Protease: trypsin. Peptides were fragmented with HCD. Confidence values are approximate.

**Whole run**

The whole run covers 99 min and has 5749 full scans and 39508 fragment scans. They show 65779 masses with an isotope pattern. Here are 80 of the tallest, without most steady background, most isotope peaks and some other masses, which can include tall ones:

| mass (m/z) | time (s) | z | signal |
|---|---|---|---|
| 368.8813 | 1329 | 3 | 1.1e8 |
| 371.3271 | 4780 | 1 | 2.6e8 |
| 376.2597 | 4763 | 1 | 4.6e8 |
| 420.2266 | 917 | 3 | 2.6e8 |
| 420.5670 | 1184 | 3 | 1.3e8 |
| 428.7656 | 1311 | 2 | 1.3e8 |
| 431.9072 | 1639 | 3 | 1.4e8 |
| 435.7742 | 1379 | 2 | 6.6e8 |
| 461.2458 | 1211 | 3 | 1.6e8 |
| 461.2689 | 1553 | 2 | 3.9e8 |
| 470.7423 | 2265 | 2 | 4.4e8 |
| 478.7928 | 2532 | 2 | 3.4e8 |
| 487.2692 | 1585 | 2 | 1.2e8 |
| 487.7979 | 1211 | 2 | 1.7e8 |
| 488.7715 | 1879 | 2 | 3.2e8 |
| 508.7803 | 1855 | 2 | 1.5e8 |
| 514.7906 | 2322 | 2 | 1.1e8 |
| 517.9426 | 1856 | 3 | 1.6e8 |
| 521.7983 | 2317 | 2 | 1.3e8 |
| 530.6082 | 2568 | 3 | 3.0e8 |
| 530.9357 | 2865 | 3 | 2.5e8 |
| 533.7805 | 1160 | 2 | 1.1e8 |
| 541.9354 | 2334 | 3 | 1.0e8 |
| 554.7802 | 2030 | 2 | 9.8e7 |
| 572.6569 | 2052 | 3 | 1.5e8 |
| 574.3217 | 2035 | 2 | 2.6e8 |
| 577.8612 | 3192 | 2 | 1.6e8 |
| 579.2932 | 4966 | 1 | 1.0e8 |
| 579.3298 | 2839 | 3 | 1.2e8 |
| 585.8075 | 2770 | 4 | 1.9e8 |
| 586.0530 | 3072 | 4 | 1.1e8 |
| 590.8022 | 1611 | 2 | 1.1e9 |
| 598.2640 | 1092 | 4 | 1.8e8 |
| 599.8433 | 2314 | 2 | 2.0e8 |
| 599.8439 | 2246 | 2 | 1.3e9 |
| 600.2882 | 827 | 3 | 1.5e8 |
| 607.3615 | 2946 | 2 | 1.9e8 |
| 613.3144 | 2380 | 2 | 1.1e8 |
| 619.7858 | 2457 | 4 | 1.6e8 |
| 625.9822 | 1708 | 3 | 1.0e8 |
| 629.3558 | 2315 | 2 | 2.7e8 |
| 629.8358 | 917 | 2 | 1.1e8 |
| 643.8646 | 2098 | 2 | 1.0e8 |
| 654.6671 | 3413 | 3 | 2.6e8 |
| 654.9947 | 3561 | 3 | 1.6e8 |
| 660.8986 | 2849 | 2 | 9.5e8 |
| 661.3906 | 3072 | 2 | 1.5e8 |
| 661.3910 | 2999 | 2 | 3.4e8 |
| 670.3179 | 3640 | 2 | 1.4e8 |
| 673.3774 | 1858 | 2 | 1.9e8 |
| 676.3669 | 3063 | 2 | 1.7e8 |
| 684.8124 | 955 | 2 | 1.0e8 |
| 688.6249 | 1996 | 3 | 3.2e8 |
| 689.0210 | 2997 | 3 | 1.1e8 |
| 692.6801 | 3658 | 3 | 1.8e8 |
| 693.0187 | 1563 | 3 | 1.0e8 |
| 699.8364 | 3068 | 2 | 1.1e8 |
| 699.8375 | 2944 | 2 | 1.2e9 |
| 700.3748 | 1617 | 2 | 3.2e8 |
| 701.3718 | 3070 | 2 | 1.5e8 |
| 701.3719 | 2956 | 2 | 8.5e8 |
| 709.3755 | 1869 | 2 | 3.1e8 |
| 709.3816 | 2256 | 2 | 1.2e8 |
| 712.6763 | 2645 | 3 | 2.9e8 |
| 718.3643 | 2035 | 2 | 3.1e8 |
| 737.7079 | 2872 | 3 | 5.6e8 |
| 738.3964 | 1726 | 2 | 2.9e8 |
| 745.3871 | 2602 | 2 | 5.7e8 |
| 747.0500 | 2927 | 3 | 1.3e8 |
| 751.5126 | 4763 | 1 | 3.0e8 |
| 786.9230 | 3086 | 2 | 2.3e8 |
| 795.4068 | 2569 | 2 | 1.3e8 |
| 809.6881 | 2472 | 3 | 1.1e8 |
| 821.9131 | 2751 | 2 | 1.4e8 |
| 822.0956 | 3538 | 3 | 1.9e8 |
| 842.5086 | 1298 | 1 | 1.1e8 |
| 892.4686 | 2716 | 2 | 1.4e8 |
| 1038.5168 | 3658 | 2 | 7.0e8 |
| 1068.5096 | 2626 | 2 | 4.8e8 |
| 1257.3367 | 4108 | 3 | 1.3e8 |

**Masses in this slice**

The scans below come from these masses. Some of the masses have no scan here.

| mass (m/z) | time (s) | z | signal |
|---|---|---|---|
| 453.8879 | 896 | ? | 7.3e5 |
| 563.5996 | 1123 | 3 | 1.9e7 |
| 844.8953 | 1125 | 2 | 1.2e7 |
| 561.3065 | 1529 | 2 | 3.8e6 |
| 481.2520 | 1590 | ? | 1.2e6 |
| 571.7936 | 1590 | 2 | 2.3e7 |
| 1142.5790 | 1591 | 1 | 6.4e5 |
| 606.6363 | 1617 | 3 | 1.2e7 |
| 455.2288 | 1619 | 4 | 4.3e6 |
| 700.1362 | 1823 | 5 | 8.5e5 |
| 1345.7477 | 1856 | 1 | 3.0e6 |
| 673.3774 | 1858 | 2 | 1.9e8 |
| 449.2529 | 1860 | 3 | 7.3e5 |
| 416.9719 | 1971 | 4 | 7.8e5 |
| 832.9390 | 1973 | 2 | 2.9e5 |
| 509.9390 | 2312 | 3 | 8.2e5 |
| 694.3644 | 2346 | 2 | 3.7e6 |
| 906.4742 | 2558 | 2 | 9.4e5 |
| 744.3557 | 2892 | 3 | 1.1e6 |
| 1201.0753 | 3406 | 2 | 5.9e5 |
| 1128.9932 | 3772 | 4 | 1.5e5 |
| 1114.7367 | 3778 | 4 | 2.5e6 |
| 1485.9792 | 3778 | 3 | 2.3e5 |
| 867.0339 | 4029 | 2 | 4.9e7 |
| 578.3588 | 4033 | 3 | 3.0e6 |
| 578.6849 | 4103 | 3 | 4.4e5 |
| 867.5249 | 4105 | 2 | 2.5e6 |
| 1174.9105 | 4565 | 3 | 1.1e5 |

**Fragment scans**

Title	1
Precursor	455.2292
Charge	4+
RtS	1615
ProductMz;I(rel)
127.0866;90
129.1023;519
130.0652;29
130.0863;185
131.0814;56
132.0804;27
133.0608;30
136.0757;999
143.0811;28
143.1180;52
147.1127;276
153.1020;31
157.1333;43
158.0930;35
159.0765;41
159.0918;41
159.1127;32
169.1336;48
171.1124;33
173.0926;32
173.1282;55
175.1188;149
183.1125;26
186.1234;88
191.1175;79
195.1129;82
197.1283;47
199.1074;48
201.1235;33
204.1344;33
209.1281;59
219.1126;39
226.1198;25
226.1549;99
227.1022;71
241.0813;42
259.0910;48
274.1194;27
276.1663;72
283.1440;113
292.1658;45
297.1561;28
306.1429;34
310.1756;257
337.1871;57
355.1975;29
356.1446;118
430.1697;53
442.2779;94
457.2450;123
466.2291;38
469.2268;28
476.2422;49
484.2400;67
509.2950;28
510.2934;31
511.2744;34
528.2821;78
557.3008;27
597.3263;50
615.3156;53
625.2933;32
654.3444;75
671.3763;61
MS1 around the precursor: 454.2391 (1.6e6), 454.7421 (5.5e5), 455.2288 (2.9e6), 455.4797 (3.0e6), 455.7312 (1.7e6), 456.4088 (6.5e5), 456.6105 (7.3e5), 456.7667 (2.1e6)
Proposed peptide: KPEEIGKEEYSAFYK [confident]
What each peak is: 147.1127 (y1) | 310.1756 (y2) | 457.2450 (y3) | 528.2821 (y4) | 615.3156 (y5) | 226.1549 (b2) | 355.1975 (b3) | 484.2400 (b4) | 597.3263 (b5) | 654.3444 (b6) | 129.1023 (y1-H2O) | 130.0863 (y1-NH3) | 292.1658 (y2-H2O) | 209.1281 (b2-NH3) | 337.1871 (b3-H2O) | 466.2291 (b4-H2O) | 131.0814 (int(SA-CO)) | 143.1180 (int(IG-CO)) | 159.0765 (int(SA)) | 171.1124 (int(IG)) | 186.1234 (int(GK)) | 191.1175 (int(AF-CO)) | 199.1074 (int(PE-CO)) | 219.1126 (int(AF)) | 227.1022 (int(PE)) | 241.0813 (int(EE-H2O)) | 259.0910 (int(EE)) | 306.1429 (int(SAF)) | 356.1446 (int(PEE)) | 469.2268 (int(PEEI)) | 136.0757 (Y immonium)

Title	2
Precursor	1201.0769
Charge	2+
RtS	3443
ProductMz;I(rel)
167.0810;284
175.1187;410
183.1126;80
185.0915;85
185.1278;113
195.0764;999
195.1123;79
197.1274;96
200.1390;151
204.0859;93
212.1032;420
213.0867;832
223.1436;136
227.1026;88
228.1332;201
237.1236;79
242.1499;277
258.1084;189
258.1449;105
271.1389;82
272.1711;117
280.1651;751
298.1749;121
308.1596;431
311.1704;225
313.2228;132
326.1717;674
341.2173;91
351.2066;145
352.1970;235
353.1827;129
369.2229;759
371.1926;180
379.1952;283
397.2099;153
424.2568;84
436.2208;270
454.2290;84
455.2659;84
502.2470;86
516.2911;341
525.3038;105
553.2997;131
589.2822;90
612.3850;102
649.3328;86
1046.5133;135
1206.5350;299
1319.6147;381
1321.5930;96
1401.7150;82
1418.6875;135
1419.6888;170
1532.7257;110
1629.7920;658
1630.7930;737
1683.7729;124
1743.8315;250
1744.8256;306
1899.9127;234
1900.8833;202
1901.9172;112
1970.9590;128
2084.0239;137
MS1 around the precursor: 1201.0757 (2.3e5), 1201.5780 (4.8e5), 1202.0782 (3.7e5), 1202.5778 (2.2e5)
Proposed peptide: not identified

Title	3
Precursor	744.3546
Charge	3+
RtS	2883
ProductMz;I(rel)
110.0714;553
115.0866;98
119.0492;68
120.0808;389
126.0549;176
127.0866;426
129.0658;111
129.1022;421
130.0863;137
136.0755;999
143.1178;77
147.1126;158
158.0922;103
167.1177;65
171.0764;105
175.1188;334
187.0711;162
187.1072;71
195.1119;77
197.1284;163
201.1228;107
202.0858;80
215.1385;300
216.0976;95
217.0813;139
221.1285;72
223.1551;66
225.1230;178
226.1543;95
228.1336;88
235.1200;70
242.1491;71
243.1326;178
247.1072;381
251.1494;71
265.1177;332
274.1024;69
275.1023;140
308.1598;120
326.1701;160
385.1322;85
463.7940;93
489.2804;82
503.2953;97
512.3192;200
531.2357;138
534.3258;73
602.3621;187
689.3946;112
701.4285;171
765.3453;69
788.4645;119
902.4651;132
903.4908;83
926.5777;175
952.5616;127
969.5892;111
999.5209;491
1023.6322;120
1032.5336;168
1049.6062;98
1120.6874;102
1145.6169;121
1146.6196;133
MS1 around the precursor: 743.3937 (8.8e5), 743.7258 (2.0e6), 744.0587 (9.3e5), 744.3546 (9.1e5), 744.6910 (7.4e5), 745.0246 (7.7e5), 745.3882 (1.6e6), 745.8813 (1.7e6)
Proposed peptide: EYEGLGDGQHLEDVSVSLAGR [fairly confident]
What each peak is: 175.1188 (y1) | 503.2953 (y5) | 602.3621 (y6) | 689.3946 (y7) | 788.4645 (y8) | 903.4908 (y9) | 1032.5336 (y10) | 1145.6169 (y11) | 158.0922 (y1-NH3) | 275.1023 (b2-H2O) | 265.1177 (a2) | 228.1336 (int(GLG)) | 242.1491 (int(LAG)) | 110.0714 (H immonium) | 136.0755 (Y immonium) | 1146.6196 (y11 13C)

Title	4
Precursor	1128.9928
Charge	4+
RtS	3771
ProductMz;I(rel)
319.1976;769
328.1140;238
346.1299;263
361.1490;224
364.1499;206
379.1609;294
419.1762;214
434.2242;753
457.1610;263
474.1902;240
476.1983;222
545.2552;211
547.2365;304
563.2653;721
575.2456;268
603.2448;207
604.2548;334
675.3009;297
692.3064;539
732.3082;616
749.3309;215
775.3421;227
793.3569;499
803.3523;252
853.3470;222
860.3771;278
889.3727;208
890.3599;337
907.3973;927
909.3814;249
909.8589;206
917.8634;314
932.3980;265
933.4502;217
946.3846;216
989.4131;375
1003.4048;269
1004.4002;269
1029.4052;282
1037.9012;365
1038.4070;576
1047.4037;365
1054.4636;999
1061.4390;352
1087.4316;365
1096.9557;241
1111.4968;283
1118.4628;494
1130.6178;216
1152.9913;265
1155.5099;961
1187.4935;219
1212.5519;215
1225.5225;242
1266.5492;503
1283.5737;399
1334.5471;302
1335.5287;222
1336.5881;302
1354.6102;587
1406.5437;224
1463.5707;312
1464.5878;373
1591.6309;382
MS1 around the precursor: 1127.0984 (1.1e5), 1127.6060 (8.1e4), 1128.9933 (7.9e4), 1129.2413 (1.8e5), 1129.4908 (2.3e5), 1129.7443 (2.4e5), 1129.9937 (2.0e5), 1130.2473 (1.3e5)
Proposed peptide: (cam)-SGHHQQQEESEEQNEGNSVLSGFSSEFLAQTFNTEEDTAK [doubtful]; SGHH(cam)QQQEESEEQNEGNSVLSGFSSEFLAQTFNTEEDTAK [doubtful]; SGH(cam)HQQQEESEEQNEGNSVLSGFSSEFLAQTFNTEEDTAK [doubtful]; SGHHQQQE(cam)ESEEQNEGNSVLSGFSSEFLAQTFNTEEDTAK [doubtful]
What each peak is (top candidate): 319.1976 (y3) | 434.2242 (y4) | 563.2653 (y5) | 692.3064 (y6) | 793.3569 (y7) | 907.3973 (y8) | 1054.4636 (y9) | 1155.5099 (y10) | 1283.5737 (y11) | 1354.6102 (y12) | 476.1983 (b4) | 604.2548 (b5) | 732.3082 (b6) | 860.3771 (b7) | 989.4131 (b8) | 1118.4628 (b9) | 603.2448 (b10++) | 1334.5471 (b11) | 1463.5707 (b12) | 1591.6309 (b13) | 853.3470 (b14++) | 917.8634 (b15++) | 946.3846 (b16++) | 1003.4048 (b17++) | 1152.9913 (b20++) | 545.2552 (y5-H2O) | 775.3421 (y7-H2O) | 889.3727 (y8-H2O) | 890.3599 (y8-NH3) | 1266.5492 (y11-NH3) | 1336.5881 (y12-H2O) | 1187.4935 (b10-H2O) | 1037.9012 (b18-H2O++) | 1038.4070 (b18-NH3++) | 1087.4316 (b19-H2O++) | 364.1499 (int(SEF)) | 379.1609 (int(SGFS))

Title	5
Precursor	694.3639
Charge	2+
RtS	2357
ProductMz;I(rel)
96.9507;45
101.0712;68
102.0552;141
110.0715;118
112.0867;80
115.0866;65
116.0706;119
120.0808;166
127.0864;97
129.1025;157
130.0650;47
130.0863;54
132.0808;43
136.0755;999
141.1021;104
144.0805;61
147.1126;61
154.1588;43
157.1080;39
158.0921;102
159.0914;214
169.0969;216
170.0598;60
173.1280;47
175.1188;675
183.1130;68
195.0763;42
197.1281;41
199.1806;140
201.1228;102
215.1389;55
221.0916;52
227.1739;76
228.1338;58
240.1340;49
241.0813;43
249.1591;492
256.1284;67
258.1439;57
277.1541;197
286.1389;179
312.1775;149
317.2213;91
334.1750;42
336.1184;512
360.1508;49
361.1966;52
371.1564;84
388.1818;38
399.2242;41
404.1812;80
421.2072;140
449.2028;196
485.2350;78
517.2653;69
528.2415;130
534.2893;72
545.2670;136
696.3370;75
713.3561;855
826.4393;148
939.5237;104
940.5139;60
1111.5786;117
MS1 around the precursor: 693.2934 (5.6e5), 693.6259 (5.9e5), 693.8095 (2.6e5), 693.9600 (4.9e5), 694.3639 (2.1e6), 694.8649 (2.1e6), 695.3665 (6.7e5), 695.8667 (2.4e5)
Proposed peptide: IYGDIIPAPASDR [confident]
What each peak is: 175.1188 (y1) | 545.2670 (y5) | 713.3561 (y7) | 826.4393 (y8) | 939.5237 (y9) | 1111.5786 (y11) | 277.1541 (b2) | 334.1750 (b3) | 449.2028 (b4) | 940.5139 (b9) | 157.1080 (y1-H2O) | 158.0921 (y1-NH3) | 360.1508 (y3-NH3) | 528.2415 (y5-NH3) | 696.3370 (y7-NH3) | 249.1591 (a2) | 421.2072 (a4) | 141.1021 (int(PA-CO)) | 169.0969 (int(PA)) | 199.1806 (int(II-CO)) | 221.0916 (int(YG)) | 227.1739 (int(II)) | 240.1340 (int(APA)) | 256.1284 (int(PAS)) | 286.1389 (int(GDI)) | 336.1184 (int(YGD)) | 371.1564 (int(PASD)) | 399.2242 (int(GDII)) | 112.0867 (R-NH3 immonium) | 136.0755 (Y immonium)

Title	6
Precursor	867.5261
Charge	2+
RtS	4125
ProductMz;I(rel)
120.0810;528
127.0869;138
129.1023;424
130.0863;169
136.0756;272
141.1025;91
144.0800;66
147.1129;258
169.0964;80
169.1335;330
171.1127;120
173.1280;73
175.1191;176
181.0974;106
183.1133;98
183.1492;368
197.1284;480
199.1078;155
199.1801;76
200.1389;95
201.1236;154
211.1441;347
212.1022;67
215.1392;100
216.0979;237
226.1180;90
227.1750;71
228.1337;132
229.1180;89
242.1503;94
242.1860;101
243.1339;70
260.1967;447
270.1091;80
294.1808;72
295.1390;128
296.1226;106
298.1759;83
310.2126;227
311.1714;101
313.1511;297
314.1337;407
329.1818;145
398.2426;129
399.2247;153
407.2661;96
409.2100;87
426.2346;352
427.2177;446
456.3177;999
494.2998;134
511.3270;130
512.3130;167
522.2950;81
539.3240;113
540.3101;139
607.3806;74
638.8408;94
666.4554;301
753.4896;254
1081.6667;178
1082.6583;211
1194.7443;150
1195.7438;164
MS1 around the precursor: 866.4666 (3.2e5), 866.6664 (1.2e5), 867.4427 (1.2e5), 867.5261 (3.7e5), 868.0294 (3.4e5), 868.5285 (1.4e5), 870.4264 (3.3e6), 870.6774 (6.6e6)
Proposed peptide: LPTN(deam)ILSQISPLPVLK [fairly confident]
What each peak is: 147.1129 (y1) | 260.1967 (y2) | 456.3177 (y4) | 666.4554 (y6) | 753.4896 (y7) | 1081.6667 (y10) | 1194.7443 (y11) | 211.1441 (b2) | 427.2177 (b4) | 129.1023 (y1-H2O) | 130.0863 (y1-NH3) | 242.1860 (y2-H2O) | 294.1808 (b3-H2O) | 409.2100 (b4-H2O) | 522.2950 (b5-H2O) | 183.1492 (a2) | 399.2247 (a4) | 296.1226 (int(PTN(deam)-H2O)) | 298.1759 (int(ISP)) | 310.2126 (int(LPV)) | 311.1714 (int(LSQ-H2O)) | 314.1337 (int(PTN(deam))) | 329.1818 (int(LSQ)) | 407.2661 (int(PLPV)) | 426.2346 (int(QISP)) | 1195.7438 (y11 13C)

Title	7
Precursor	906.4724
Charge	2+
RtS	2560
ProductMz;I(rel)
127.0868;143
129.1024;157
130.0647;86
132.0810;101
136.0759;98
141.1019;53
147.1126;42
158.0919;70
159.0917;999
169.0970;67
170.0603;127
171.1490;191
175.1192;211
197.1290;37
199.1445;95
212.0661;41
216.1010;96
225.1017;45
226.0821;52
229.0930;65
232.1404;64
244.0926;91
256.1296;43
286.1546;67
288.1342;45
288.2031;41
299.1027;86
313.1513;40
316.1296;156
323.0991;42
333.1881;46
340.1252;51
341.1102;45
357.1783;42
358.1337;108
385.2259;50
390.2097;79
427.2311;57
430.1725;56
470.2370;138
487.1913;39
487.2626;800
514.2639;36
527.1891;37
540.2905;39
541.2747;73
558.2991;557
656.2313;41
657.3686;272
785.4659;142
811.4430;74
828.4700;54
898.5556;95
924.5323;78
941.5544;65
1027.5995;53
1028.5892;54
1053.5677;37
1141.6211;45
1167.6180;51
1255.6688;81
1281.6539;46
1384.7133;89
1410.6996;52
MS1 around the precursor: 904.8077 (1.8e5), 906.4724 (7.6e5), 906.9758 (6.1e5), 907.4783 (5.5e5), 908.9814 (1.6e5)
Proposed peptide: unassigned

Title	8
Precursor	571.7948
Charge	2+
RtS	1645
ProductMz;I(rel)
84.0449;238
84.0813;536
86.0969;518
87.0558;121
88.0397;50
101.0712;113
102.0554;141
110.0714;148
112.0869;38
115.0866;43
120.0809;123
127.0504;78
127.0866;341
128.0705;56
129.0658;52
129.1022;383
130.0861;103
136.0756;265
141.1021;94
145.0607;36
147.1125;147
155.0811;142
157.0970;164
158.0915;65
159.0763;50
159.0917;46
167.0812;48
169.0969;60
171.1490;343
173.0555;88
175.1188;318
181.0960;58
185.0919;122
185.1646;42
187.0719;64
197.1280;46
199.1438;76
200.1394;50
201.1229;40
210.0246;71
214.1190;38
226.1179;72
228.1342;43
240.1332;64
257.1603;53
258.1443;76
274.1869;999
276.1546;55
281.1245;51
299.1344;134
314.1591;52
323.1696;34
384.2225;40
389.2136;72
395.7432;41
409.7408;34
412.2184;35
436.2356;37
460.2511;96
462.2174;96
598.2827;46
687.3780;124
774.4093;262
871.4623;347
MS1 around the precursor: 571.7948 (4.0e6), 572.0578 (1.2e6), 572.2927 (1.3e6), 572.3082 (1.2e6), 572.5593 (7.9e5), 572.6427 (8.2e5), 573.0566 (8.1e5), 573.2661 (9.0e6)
Proposed peptide: GDVPSNLADVR [confident]
What each peak is: 175.1188 (y1) | 274.1869 (y2) | 389.2136 (y3) | 460.2511 (y4) | 687.3780 (y6) | 774.4093 (y7) | 871.4623 (y8) | 436.2356 (y8++) | 173.0555 (b2) | 158.0915 (y1-NH3) | 257.1603 (y2-NH3) | 145.0607 (a2) | 281.1245 (int(PSN-H2O)) | 299.1344 (int(PSN)) | 412.2184 (int(PSNL)) | 598.2827 (int(PSNLAD)) | 86.0969 (L/I immonium) | 87.0558 (N immonium) | 88.0397 (D immonium) | 112.0869 (R-NH3 immonium)

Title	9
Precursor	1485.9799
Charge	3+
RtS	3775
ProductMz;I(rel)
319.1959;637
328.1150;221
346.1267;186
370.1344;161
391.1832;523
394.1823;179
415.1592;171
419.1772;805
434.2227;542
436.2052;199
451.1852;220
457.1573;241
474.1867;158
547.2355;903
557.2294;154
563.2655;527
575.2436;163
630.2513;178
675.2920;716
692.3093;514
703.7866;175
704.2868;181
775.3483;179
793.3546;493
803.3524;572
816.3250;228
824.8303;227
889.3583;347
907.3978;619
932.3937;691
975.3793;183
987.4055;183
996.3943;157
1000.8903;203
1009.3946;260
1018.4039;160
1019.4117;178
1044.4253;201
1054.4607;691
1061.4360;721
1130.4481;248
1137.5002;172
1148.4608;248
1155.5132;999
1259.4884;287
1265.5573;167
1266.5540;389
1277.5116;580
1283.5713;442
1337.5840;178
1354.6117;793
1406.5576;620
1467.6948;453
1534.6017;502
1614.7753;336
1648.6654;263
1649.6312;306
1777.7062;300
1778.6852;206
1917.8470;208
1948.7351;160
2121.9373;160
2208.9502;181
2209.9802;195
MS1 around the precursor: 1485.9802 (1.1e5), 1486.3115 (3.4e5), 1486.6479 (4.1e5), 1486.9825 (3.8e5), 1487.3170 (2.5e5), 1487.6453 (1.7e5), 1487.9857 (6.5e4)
Proposed peptide: SGHHQQQEESEEQNEGNSVLSGFSSEFLAQTFNTEEDTAK [confident]
What each peak is: 319.1959 (y3) | 434.2227 (y4) | 563.2655 (y5) | 692.3093 (y6) | 793.3546 (y7) | 907.3978 (y8) | 1054.4607 (y9) | 1155.5132 (y10) | 1283.5713 (y11) | 1354.6117 (y12) | 1467.6948 (y13) | 1614.7753 (y14) | 1917.8470 (y17) | 2121.9373 (y19) | 419.1772 (b4) | 547.2355 (b5) | 675.2920 (b6) | 803.3524 (b7) | 932.3937 (b8) | 1061.4360 (b9) | 1148.4608 (b10) | 1277.5116 (b11) | 1406.5576 (b12) | 703.7866 (b12++) | 1534.6017 (b13) | 1648.6654 (b14) | 824.8303 (b14++) | 1777.7062 (b15) | 889.3583 (b15++) | 1948.7351 (b17) | 1018.4039 (b18++) | 775.3483 (y7-H2O) | 1137.5002 (y10-H2O) | 1265.5573 (y11-H2O) | 1266.5540 (y11-NH3) | 1337.5840 (y12-NH3) | 1044.4253 (b9-NH3) | 1130.4481 (b10-H2O) | 1259.4884 (b11-H2O) | 630.2513 (b11-H2O++) | 816.3250 (b14-NH3++) | 1009.3946 (b18-H2O++) | 391.1832 (a4) | 394.1823 (int(HQQ)) | 415.1592 (int(NEGN)) | 704.2868 (b12++ 13C)

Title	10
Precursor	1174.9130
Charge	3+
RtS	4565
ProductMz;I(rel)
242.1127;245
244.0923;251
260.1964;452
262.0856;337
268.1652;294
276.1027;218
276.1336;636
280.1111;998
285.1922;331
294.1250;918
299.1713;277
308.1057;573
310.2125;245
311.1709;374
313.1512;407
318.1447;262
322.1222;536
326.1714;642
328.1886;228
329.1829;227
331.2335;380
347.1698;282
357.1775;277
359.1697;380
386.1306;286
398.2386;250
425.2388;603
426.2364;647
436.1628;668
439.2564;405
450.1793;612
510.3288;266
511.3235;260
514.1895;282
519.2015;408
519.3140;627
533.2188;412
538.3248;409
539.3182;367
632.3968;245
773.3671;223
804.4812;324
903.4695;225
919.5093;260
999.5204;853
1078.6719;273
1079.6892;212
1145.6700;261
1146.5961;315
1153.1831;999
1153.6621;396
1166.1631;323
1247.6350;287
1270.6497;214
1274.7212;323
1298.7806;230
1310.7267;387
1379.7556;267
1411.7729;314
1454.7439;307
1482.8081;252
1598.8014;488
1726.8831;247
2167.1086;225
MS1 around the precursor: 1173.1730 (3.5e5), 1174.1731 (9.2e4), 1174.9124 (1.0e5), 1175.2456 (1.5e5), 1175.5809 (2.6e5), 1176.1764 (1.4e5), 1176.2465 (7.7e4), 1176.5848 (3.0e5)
Proposed peptide: C(cam)FQTITC(cam)FQAVVNNLEDAHELIDTAISTALK [fairly confident]
What each peak is: 260.1964 (y2) | 331.2335 (y3) | 519.3140 (y5) | 632.3968 (y6) | 804.4812 (y8) | 919.5093 (y9) | 1145.6700 (y11) | 1274.7212 (y12) | 1411.7729 (y13) | 1482.8081 (y14) | 1726.8831 (y16) | 2167.1086 (y20) | 308.1057 (b2) | 436.1628 (b3) | 519.2015 (b4-H2O) | 280.1111 (a2) | 299.1713 (int(QAV)) | 347.1698 (int(FQA)) | 357.1775 (int(NLE)) | 398.2386 (int(QAVV))

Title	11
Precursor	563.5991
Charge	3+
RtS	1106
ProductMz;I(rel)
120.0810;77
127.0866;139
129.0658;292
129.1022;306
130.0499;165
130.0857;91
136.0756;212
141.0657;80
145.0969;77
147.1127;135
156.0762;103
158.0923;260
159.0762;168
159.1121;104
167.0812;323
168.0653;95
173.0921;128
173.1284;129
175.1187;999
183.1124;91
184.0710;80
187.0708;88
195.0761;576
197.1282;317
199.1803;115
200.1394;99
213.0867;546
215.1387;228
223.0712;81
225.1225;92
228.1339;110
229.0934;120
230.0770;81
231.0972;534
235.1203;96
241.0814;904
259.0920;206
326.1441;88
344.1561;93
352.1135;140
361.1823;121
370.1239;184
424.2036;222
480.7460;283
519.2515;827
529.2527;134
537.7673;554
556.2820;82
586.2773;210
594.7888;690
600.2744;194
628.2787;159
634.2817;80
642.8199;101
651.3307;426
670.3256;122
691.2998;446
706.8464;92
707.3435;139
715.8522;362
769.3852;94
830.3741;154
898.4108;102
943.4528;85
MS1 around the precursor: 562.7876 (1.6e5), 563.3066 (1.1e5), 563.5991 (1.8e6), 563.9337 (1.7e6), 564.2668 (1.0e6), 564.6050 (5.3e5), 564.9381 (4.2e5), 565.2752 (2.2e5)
Proposed peptide: EEELNNLRGDGTGER [confident]
What each peak is: 175.1187 (y1) | 361.1823 (y3) | 519.2515 (y5) | 634.2817 (y6) | 691.2998 (y7) | 424.2036 (y8++) | 480.7460 (y9++) | 537.7673 (y10++) | 594.7888 (y11++) | 651.3307 (y12++) | 715.8522 (y13++) | 259.0920 (b2) | 158.0923 (y1-NH3) | 344.1561 (y3-NH3) | 830.3741 (y8-NH3) | 943.4528 (y9-NH3) | 529.2527 (y10-NH3++) | 586.2773 (y11-NH3++) | 642.8199 (y12-NH3++) | 706.8464 (y13-H2O++) | 707.3435 (y13-NH3++) | 241.0814 (b2-H2O) | 370.1239 (b3-H2O) | 231.0972 (a2) | 141.0657 (int(GT-H2O)) | 159.0762 (int(GT)) | 187.0708 (int(GE)) | 200.1394 (int(LN-CO)) | 228.1339 (int(LN)) | 229.0934 (int(NN)) | 230.0770 (int(GDG))

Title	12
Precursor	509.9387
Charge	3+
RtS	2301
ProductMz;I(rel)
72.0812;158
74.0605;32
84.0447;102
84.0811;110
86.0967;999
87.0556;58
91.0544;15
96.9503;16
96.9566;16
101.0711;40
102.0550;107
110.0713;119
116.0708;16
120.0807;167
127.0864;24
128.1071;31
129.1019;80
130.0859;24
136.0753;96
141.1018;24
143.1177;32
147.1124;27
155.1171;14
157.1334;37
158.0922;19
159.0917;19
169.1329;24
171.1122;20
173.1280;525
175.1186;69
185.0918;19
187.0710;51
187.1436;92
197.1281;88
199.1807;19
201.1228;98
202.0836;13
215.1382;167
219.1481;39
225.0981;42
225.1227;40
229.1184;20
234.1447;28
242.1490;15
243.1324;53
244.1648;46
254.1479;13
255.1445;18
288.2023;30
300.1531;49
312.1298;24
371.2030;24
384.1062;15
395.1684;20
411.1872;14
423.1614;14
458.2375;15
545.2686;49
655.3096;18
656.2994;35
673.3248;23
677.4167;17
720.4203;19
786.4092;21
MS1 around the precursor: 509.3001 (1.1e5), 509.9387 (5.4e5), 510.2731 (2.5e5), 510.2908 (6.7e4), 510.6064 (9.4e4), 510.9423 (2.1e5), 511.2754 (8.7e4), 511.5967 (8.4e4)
Proposed peptide: SLELEGLIQSSHSK [confident]
What each peak is: 147.1124 (y1) | 74.0605 (y1++) | 234.1447 (y2) | 371.2030 (y3) | 458.2375 (y4) | 545.2686 (y5) | 673.3248 (y6) | 786.4092 (y7) | 201.1228 (b2) | 129.1019 (y1-H2O) | 130.0859 (y1-NH3) | 655.3096 (y6-H2O) | 656.2994 (y6-NH3) | 173.1280 (a2) | 143.1177 (int(GL-CO)) | 171.1122 (int(GL)) | 187.0710 (int(EG)) | 215.1382 (int(LE-CO)) | 225.0981 (int(SH)) | 225.1227 (int(LE-H2O)) | 242.1490 (int(IQ)) | 243.1324 (int(LE)) | 300.1531 (int(LEG)) | 312.1298 (int(SSH)) | 84.0447 (E-H2O immonium) | 84.0811 (K-NH3 immonium) | 86.0967 (L/I immonium) | 101.0711 (Q immonium) | 102.0550 (E immonium) | 110.0713 (H immonium)

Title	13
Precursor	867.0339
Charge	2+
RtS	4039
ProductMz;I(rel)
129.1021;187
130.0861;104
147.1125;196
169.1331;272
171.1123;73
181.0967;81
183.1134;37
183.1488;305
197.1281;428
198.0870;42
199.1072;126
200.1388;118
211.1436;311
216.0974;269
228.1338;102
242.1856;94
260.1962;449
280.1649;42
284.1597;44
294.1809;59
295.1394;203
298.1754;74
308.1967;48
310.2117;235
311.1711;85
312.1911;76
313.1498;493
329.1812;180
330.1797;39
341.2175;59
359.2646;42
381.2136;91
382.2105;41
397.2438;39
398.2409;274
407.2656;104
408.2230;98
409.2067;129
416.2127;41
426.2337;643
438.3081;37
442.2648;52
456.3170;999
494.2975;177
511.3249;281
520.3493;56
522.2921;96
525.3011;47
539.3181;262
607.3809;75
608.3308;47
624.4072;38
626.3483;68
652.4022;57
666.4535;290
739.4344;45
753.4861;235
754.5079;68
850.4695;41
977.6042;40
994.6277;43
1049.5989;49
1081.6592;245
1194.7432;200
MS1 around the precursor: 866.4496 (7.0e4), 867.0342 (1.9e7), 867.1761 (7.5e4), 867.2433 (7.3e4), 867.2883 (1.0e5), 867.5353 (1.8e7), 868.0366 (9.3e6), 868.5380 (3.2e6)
Compared with scan 6, this peptide measures about 0.98 Da lighter. Shared peaks include that scan's b2, y1, y2, y4, y6, y7, y10 and y11. Moved by the same mass: that scan's b4 to 426.2337.
Proposed peptide: LPTNILSQISPLPVLK [confident]
What each peak is: 147.1125 (y1) | 260.1962 (y2) | 359.2646 (y3) | 456.3170 (y4) | 666.4535 (y6) | 753.4861 (y7) | 994.6277 (y9) | 1081.6592 (y10) | 1194.7432 (y11) | 211.1436 (b2) | 312.1911 (b3) | 426.2337 (b4) | 539.3181 (b5) | 652.4022 (b6) | 739.4344 (b7) | 129.1021 (y1-H2O) | 130.0861 (y1-NH3) | 242.1856 (y2-H2O) | 438.3081 (y4-H2O) | 977.6042 (y9-NH3) | 294.1809 (b3-H2O) | 408.2230 (b4-H2O) | 409.2067 (b4-NH3) | 522.2921 (b5-NH3) | 850.4695 (b8-NH3) | 1049.5989 (b10-H2O) | 183.1488 (a2) | 398.2409 (a4) | 511.3249 (a5) | 624.4072 (a6) | 169.1331 (int(PV-CO)) | 171.1123 (int(PT-CO)) | 181.0967 (int(PT-H2O)) | 197.1281 (int(PV)) | 198.0870 (int(TN-H2O)) | 199.1072 (int(PT)) | 200.1388 (int(NI-CO)) | 216.0974 (int(TN)) | 228.1338 (int(NI)) | 280.1649 (int(ISP-H2O)) | 295.1394 (int(PTN-H2O)) | 298.1754 (int(ISP)) | 308.1967 (int(PLP)) | 310.2117 (int(LPV)) | 311.1711 (int(TNI-H2O)) | 313.1498 (int(PTN)) | 329.1812 (int(TNI)) | 341.2175 (int(NIL)) | 407.2656 (int(PLPV)) | 416.2127 (int(SQIS)) | 442.2648 (int(TNIL)) | 520.3493 (int(PLPVL)) | 626.3483 (int(PTNILS))

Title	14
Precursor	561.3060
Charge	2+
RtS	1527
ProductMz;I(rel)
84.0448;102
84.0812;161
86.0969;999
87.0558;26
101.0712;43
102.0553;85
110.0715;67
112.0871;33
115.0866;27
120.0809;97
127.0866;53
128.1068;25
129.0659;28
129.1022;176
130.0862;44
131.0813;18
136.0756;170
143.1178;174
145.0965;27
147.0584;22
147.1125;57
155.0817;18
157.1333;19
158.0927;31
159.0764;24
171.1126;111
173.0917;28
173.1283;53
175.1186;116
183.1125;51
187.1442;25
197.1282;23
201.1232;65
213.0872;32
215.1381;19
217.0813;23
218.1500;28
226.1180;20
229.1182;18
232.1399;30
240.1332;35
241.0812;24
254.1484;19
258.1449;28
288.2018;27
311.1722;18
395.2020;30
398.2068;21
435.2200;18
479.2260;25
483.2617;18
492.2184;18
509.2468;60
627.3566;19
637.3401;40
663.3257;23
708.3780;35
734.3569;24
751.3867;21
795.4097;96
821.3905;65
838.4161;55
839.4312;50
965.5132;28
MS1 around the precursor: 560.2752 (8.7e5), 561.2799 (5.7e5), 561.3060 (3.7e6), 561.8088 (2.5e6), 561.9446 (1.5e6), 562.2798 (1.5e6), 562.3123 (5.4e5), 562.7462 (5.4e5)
Proposed peptide: none found

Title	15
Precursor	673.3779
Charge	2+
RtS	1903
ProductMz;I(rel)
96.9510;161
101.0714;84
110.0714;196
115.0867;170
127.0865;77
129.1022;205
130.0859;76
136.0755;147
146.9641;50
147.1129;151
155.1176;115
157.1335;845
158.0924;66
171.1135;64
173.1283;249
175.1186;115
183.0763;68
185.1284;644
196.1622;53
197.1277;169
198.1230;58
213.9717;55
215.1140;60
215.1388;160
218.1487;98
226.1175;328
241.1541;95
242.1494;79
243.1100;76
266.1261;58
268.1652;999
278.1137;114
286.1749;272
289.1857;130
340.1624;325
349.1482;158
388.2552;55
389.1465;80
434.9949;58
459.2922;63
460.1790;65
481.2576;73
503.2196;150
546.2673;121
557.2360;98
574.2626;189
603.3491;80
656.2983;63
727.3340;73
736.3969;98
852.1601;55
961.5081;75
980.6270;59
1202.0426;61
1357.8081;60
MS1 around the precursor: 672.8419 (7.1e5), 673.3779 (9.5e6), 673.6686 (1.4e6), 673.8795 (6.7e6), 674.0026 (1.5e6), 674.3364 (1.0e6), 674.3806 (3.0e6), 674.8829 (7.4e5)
Proposed peptide: ALTVPQNYAVAAK [confident]
What each peak is: 147.1129 (y1) | 218.1487 (y2) | 289.1857 (y3) | 388.2552 (y4) | 459.2922 (y5) | 736.3969 (y7) | 961.5081 (y9) | 481.2576 (y9++) | 185.1284 (b2) | 286.1749 (b3) | 129.1022 (y1-H2O) | 130.0859 (y1-NH3) | 268.1652 (b3-H2O) | 157.1335 (a2) | 171.1135 (int(AV)) | 197.1277 (int(VP)) | 198.1230 (int(PQ-CO)) | 215.1140 (int(QN-CO)) | 215.1388 (int(LT)) | 226.1175 (int(PQ)) | 242.1494 (int(AVA)) | 243.1100 (int(QN)) | 278.1137 (int(NY)) | 340.1624 (int(PQN)) | 349.1482 (int(NYA)) | 574.2626 (int(PQNYA)) | 101.0714 (Q immonium) | 136.0755 (Y immonium)

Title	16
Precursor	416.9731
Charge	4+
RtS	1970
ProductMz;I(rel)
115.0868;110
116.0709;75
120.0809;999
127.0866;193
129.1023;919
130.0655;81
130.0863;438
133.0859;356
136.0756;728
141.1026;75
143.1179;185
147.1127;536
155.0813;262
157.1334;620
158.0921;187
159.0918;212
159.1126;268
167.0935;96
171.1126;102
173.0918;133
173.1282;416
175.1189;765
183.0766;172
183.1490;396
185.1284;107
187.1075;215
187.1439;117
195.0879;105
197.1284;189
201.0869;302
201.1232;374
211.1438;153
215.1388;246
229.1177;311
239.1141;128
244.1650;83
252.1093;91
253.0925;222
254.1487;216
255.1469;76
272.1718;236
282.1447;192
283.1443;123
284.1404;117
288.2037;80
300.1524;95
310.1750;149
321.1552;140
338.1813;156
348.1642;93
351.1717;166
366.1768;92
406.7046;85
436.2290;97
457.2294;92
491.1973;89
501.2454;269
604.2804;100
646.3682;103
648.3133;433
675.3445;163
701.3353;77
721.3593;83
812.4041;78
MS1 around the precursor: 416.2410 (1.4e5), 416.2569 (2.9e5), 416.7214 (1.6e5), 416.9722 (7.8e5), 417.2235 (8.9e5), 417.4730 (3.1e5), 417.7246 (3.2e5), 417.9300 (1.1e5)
Proposed peptide: EAVELPLTHHDLYK [confident]
What each peak is: 147.1127 (y1) | 310.1750 (y2) | 675.3445 (y5) | 812.4041 (y6) | 406.7046 (y6++) | 457.2294 (y7++) | 201.0869 (b2) | 300.1524 (b3) | 129.1023 (y1-H2O) | 130.0863 (y1-NH3) | 183.0766 (b2-H2O) | 282.1447 (b3-H2O) | 173.0918 (a2) | 366.1768 (int(HDL)) | 491.1973 (int(THHD)) | 701.3353 (int(PLTHHD)) | 136.0756 (Y immonium)

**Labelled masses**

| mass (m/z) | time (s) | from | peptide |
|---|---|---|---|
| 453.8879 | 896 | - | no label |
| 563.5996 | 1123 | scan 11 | EEELNNLRGDGTGER |
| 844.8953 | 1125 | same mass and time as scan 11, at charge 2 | EEELNNLRGDGTGER |
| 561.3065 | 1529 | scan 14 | no label |
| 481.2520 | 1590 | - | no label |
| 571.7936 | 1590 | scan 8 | GDVPSNLADVR |
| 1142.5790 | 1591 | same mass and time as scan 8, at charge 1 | GDVPSNLADVR |
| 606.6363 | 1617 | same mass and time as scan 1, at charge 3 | KPEEIGKEEYSAFYK |
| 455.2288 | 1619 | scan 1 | KPEEIGKEEYSAFYK |
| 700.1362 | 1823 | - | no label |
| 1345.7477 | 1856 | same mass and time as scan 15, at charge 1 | ALTVPQNYAVAAK |
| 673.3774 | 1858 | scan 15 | ALTVPQNYAVAAK |
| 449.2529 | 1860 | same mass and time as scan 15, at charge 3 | ALTVPQNYAVAAK |
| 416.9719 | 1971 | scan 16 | EAVELPLTHHDLYK |
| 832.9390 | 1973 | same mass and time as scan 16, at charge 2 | EAVELPLTHHDLYK |
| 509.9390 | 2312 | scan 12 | SLELEGLIQSSHSK |
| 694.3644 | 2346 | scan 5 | IYGDIIPAPASDR |
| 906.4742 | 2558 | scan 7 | no label |
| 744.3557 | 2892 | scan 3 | EYEGLGDGQHLEDVSVSLAGR |
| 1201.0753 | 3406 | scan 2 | no label |
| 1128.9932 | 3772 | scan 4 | (cam)-SGHHQQQEESEEQNEGNSVLSGFSSEFLAQTFNTEEDTAK (only a guess) |
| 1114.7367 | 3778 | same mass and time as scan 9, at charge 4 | SGHHQQQEESEEQNEGNSVLSGFSSEFLAQTFNTEEDTAK |
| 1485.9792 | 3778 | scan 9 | SGHHQQQEESEEQNEGNSVLSGFSSEFLAQTFNTEEDTAK |
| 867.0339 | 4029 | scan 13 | LPTNILSQISPLPVLK |
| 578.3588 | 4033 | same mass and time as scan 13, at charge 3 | LPTNILSQISPLPVLK |
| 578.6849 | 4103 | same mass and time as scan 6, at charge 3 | LPTN(deam)ILSQISPLPVLK |
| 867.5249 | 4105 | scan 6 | LPTN(deam)ILSQISPLPVLK |
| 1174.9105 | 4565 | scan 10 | C(cam)FQTITC(cam)FQAVVNNLEDAHELIDTAISTALK |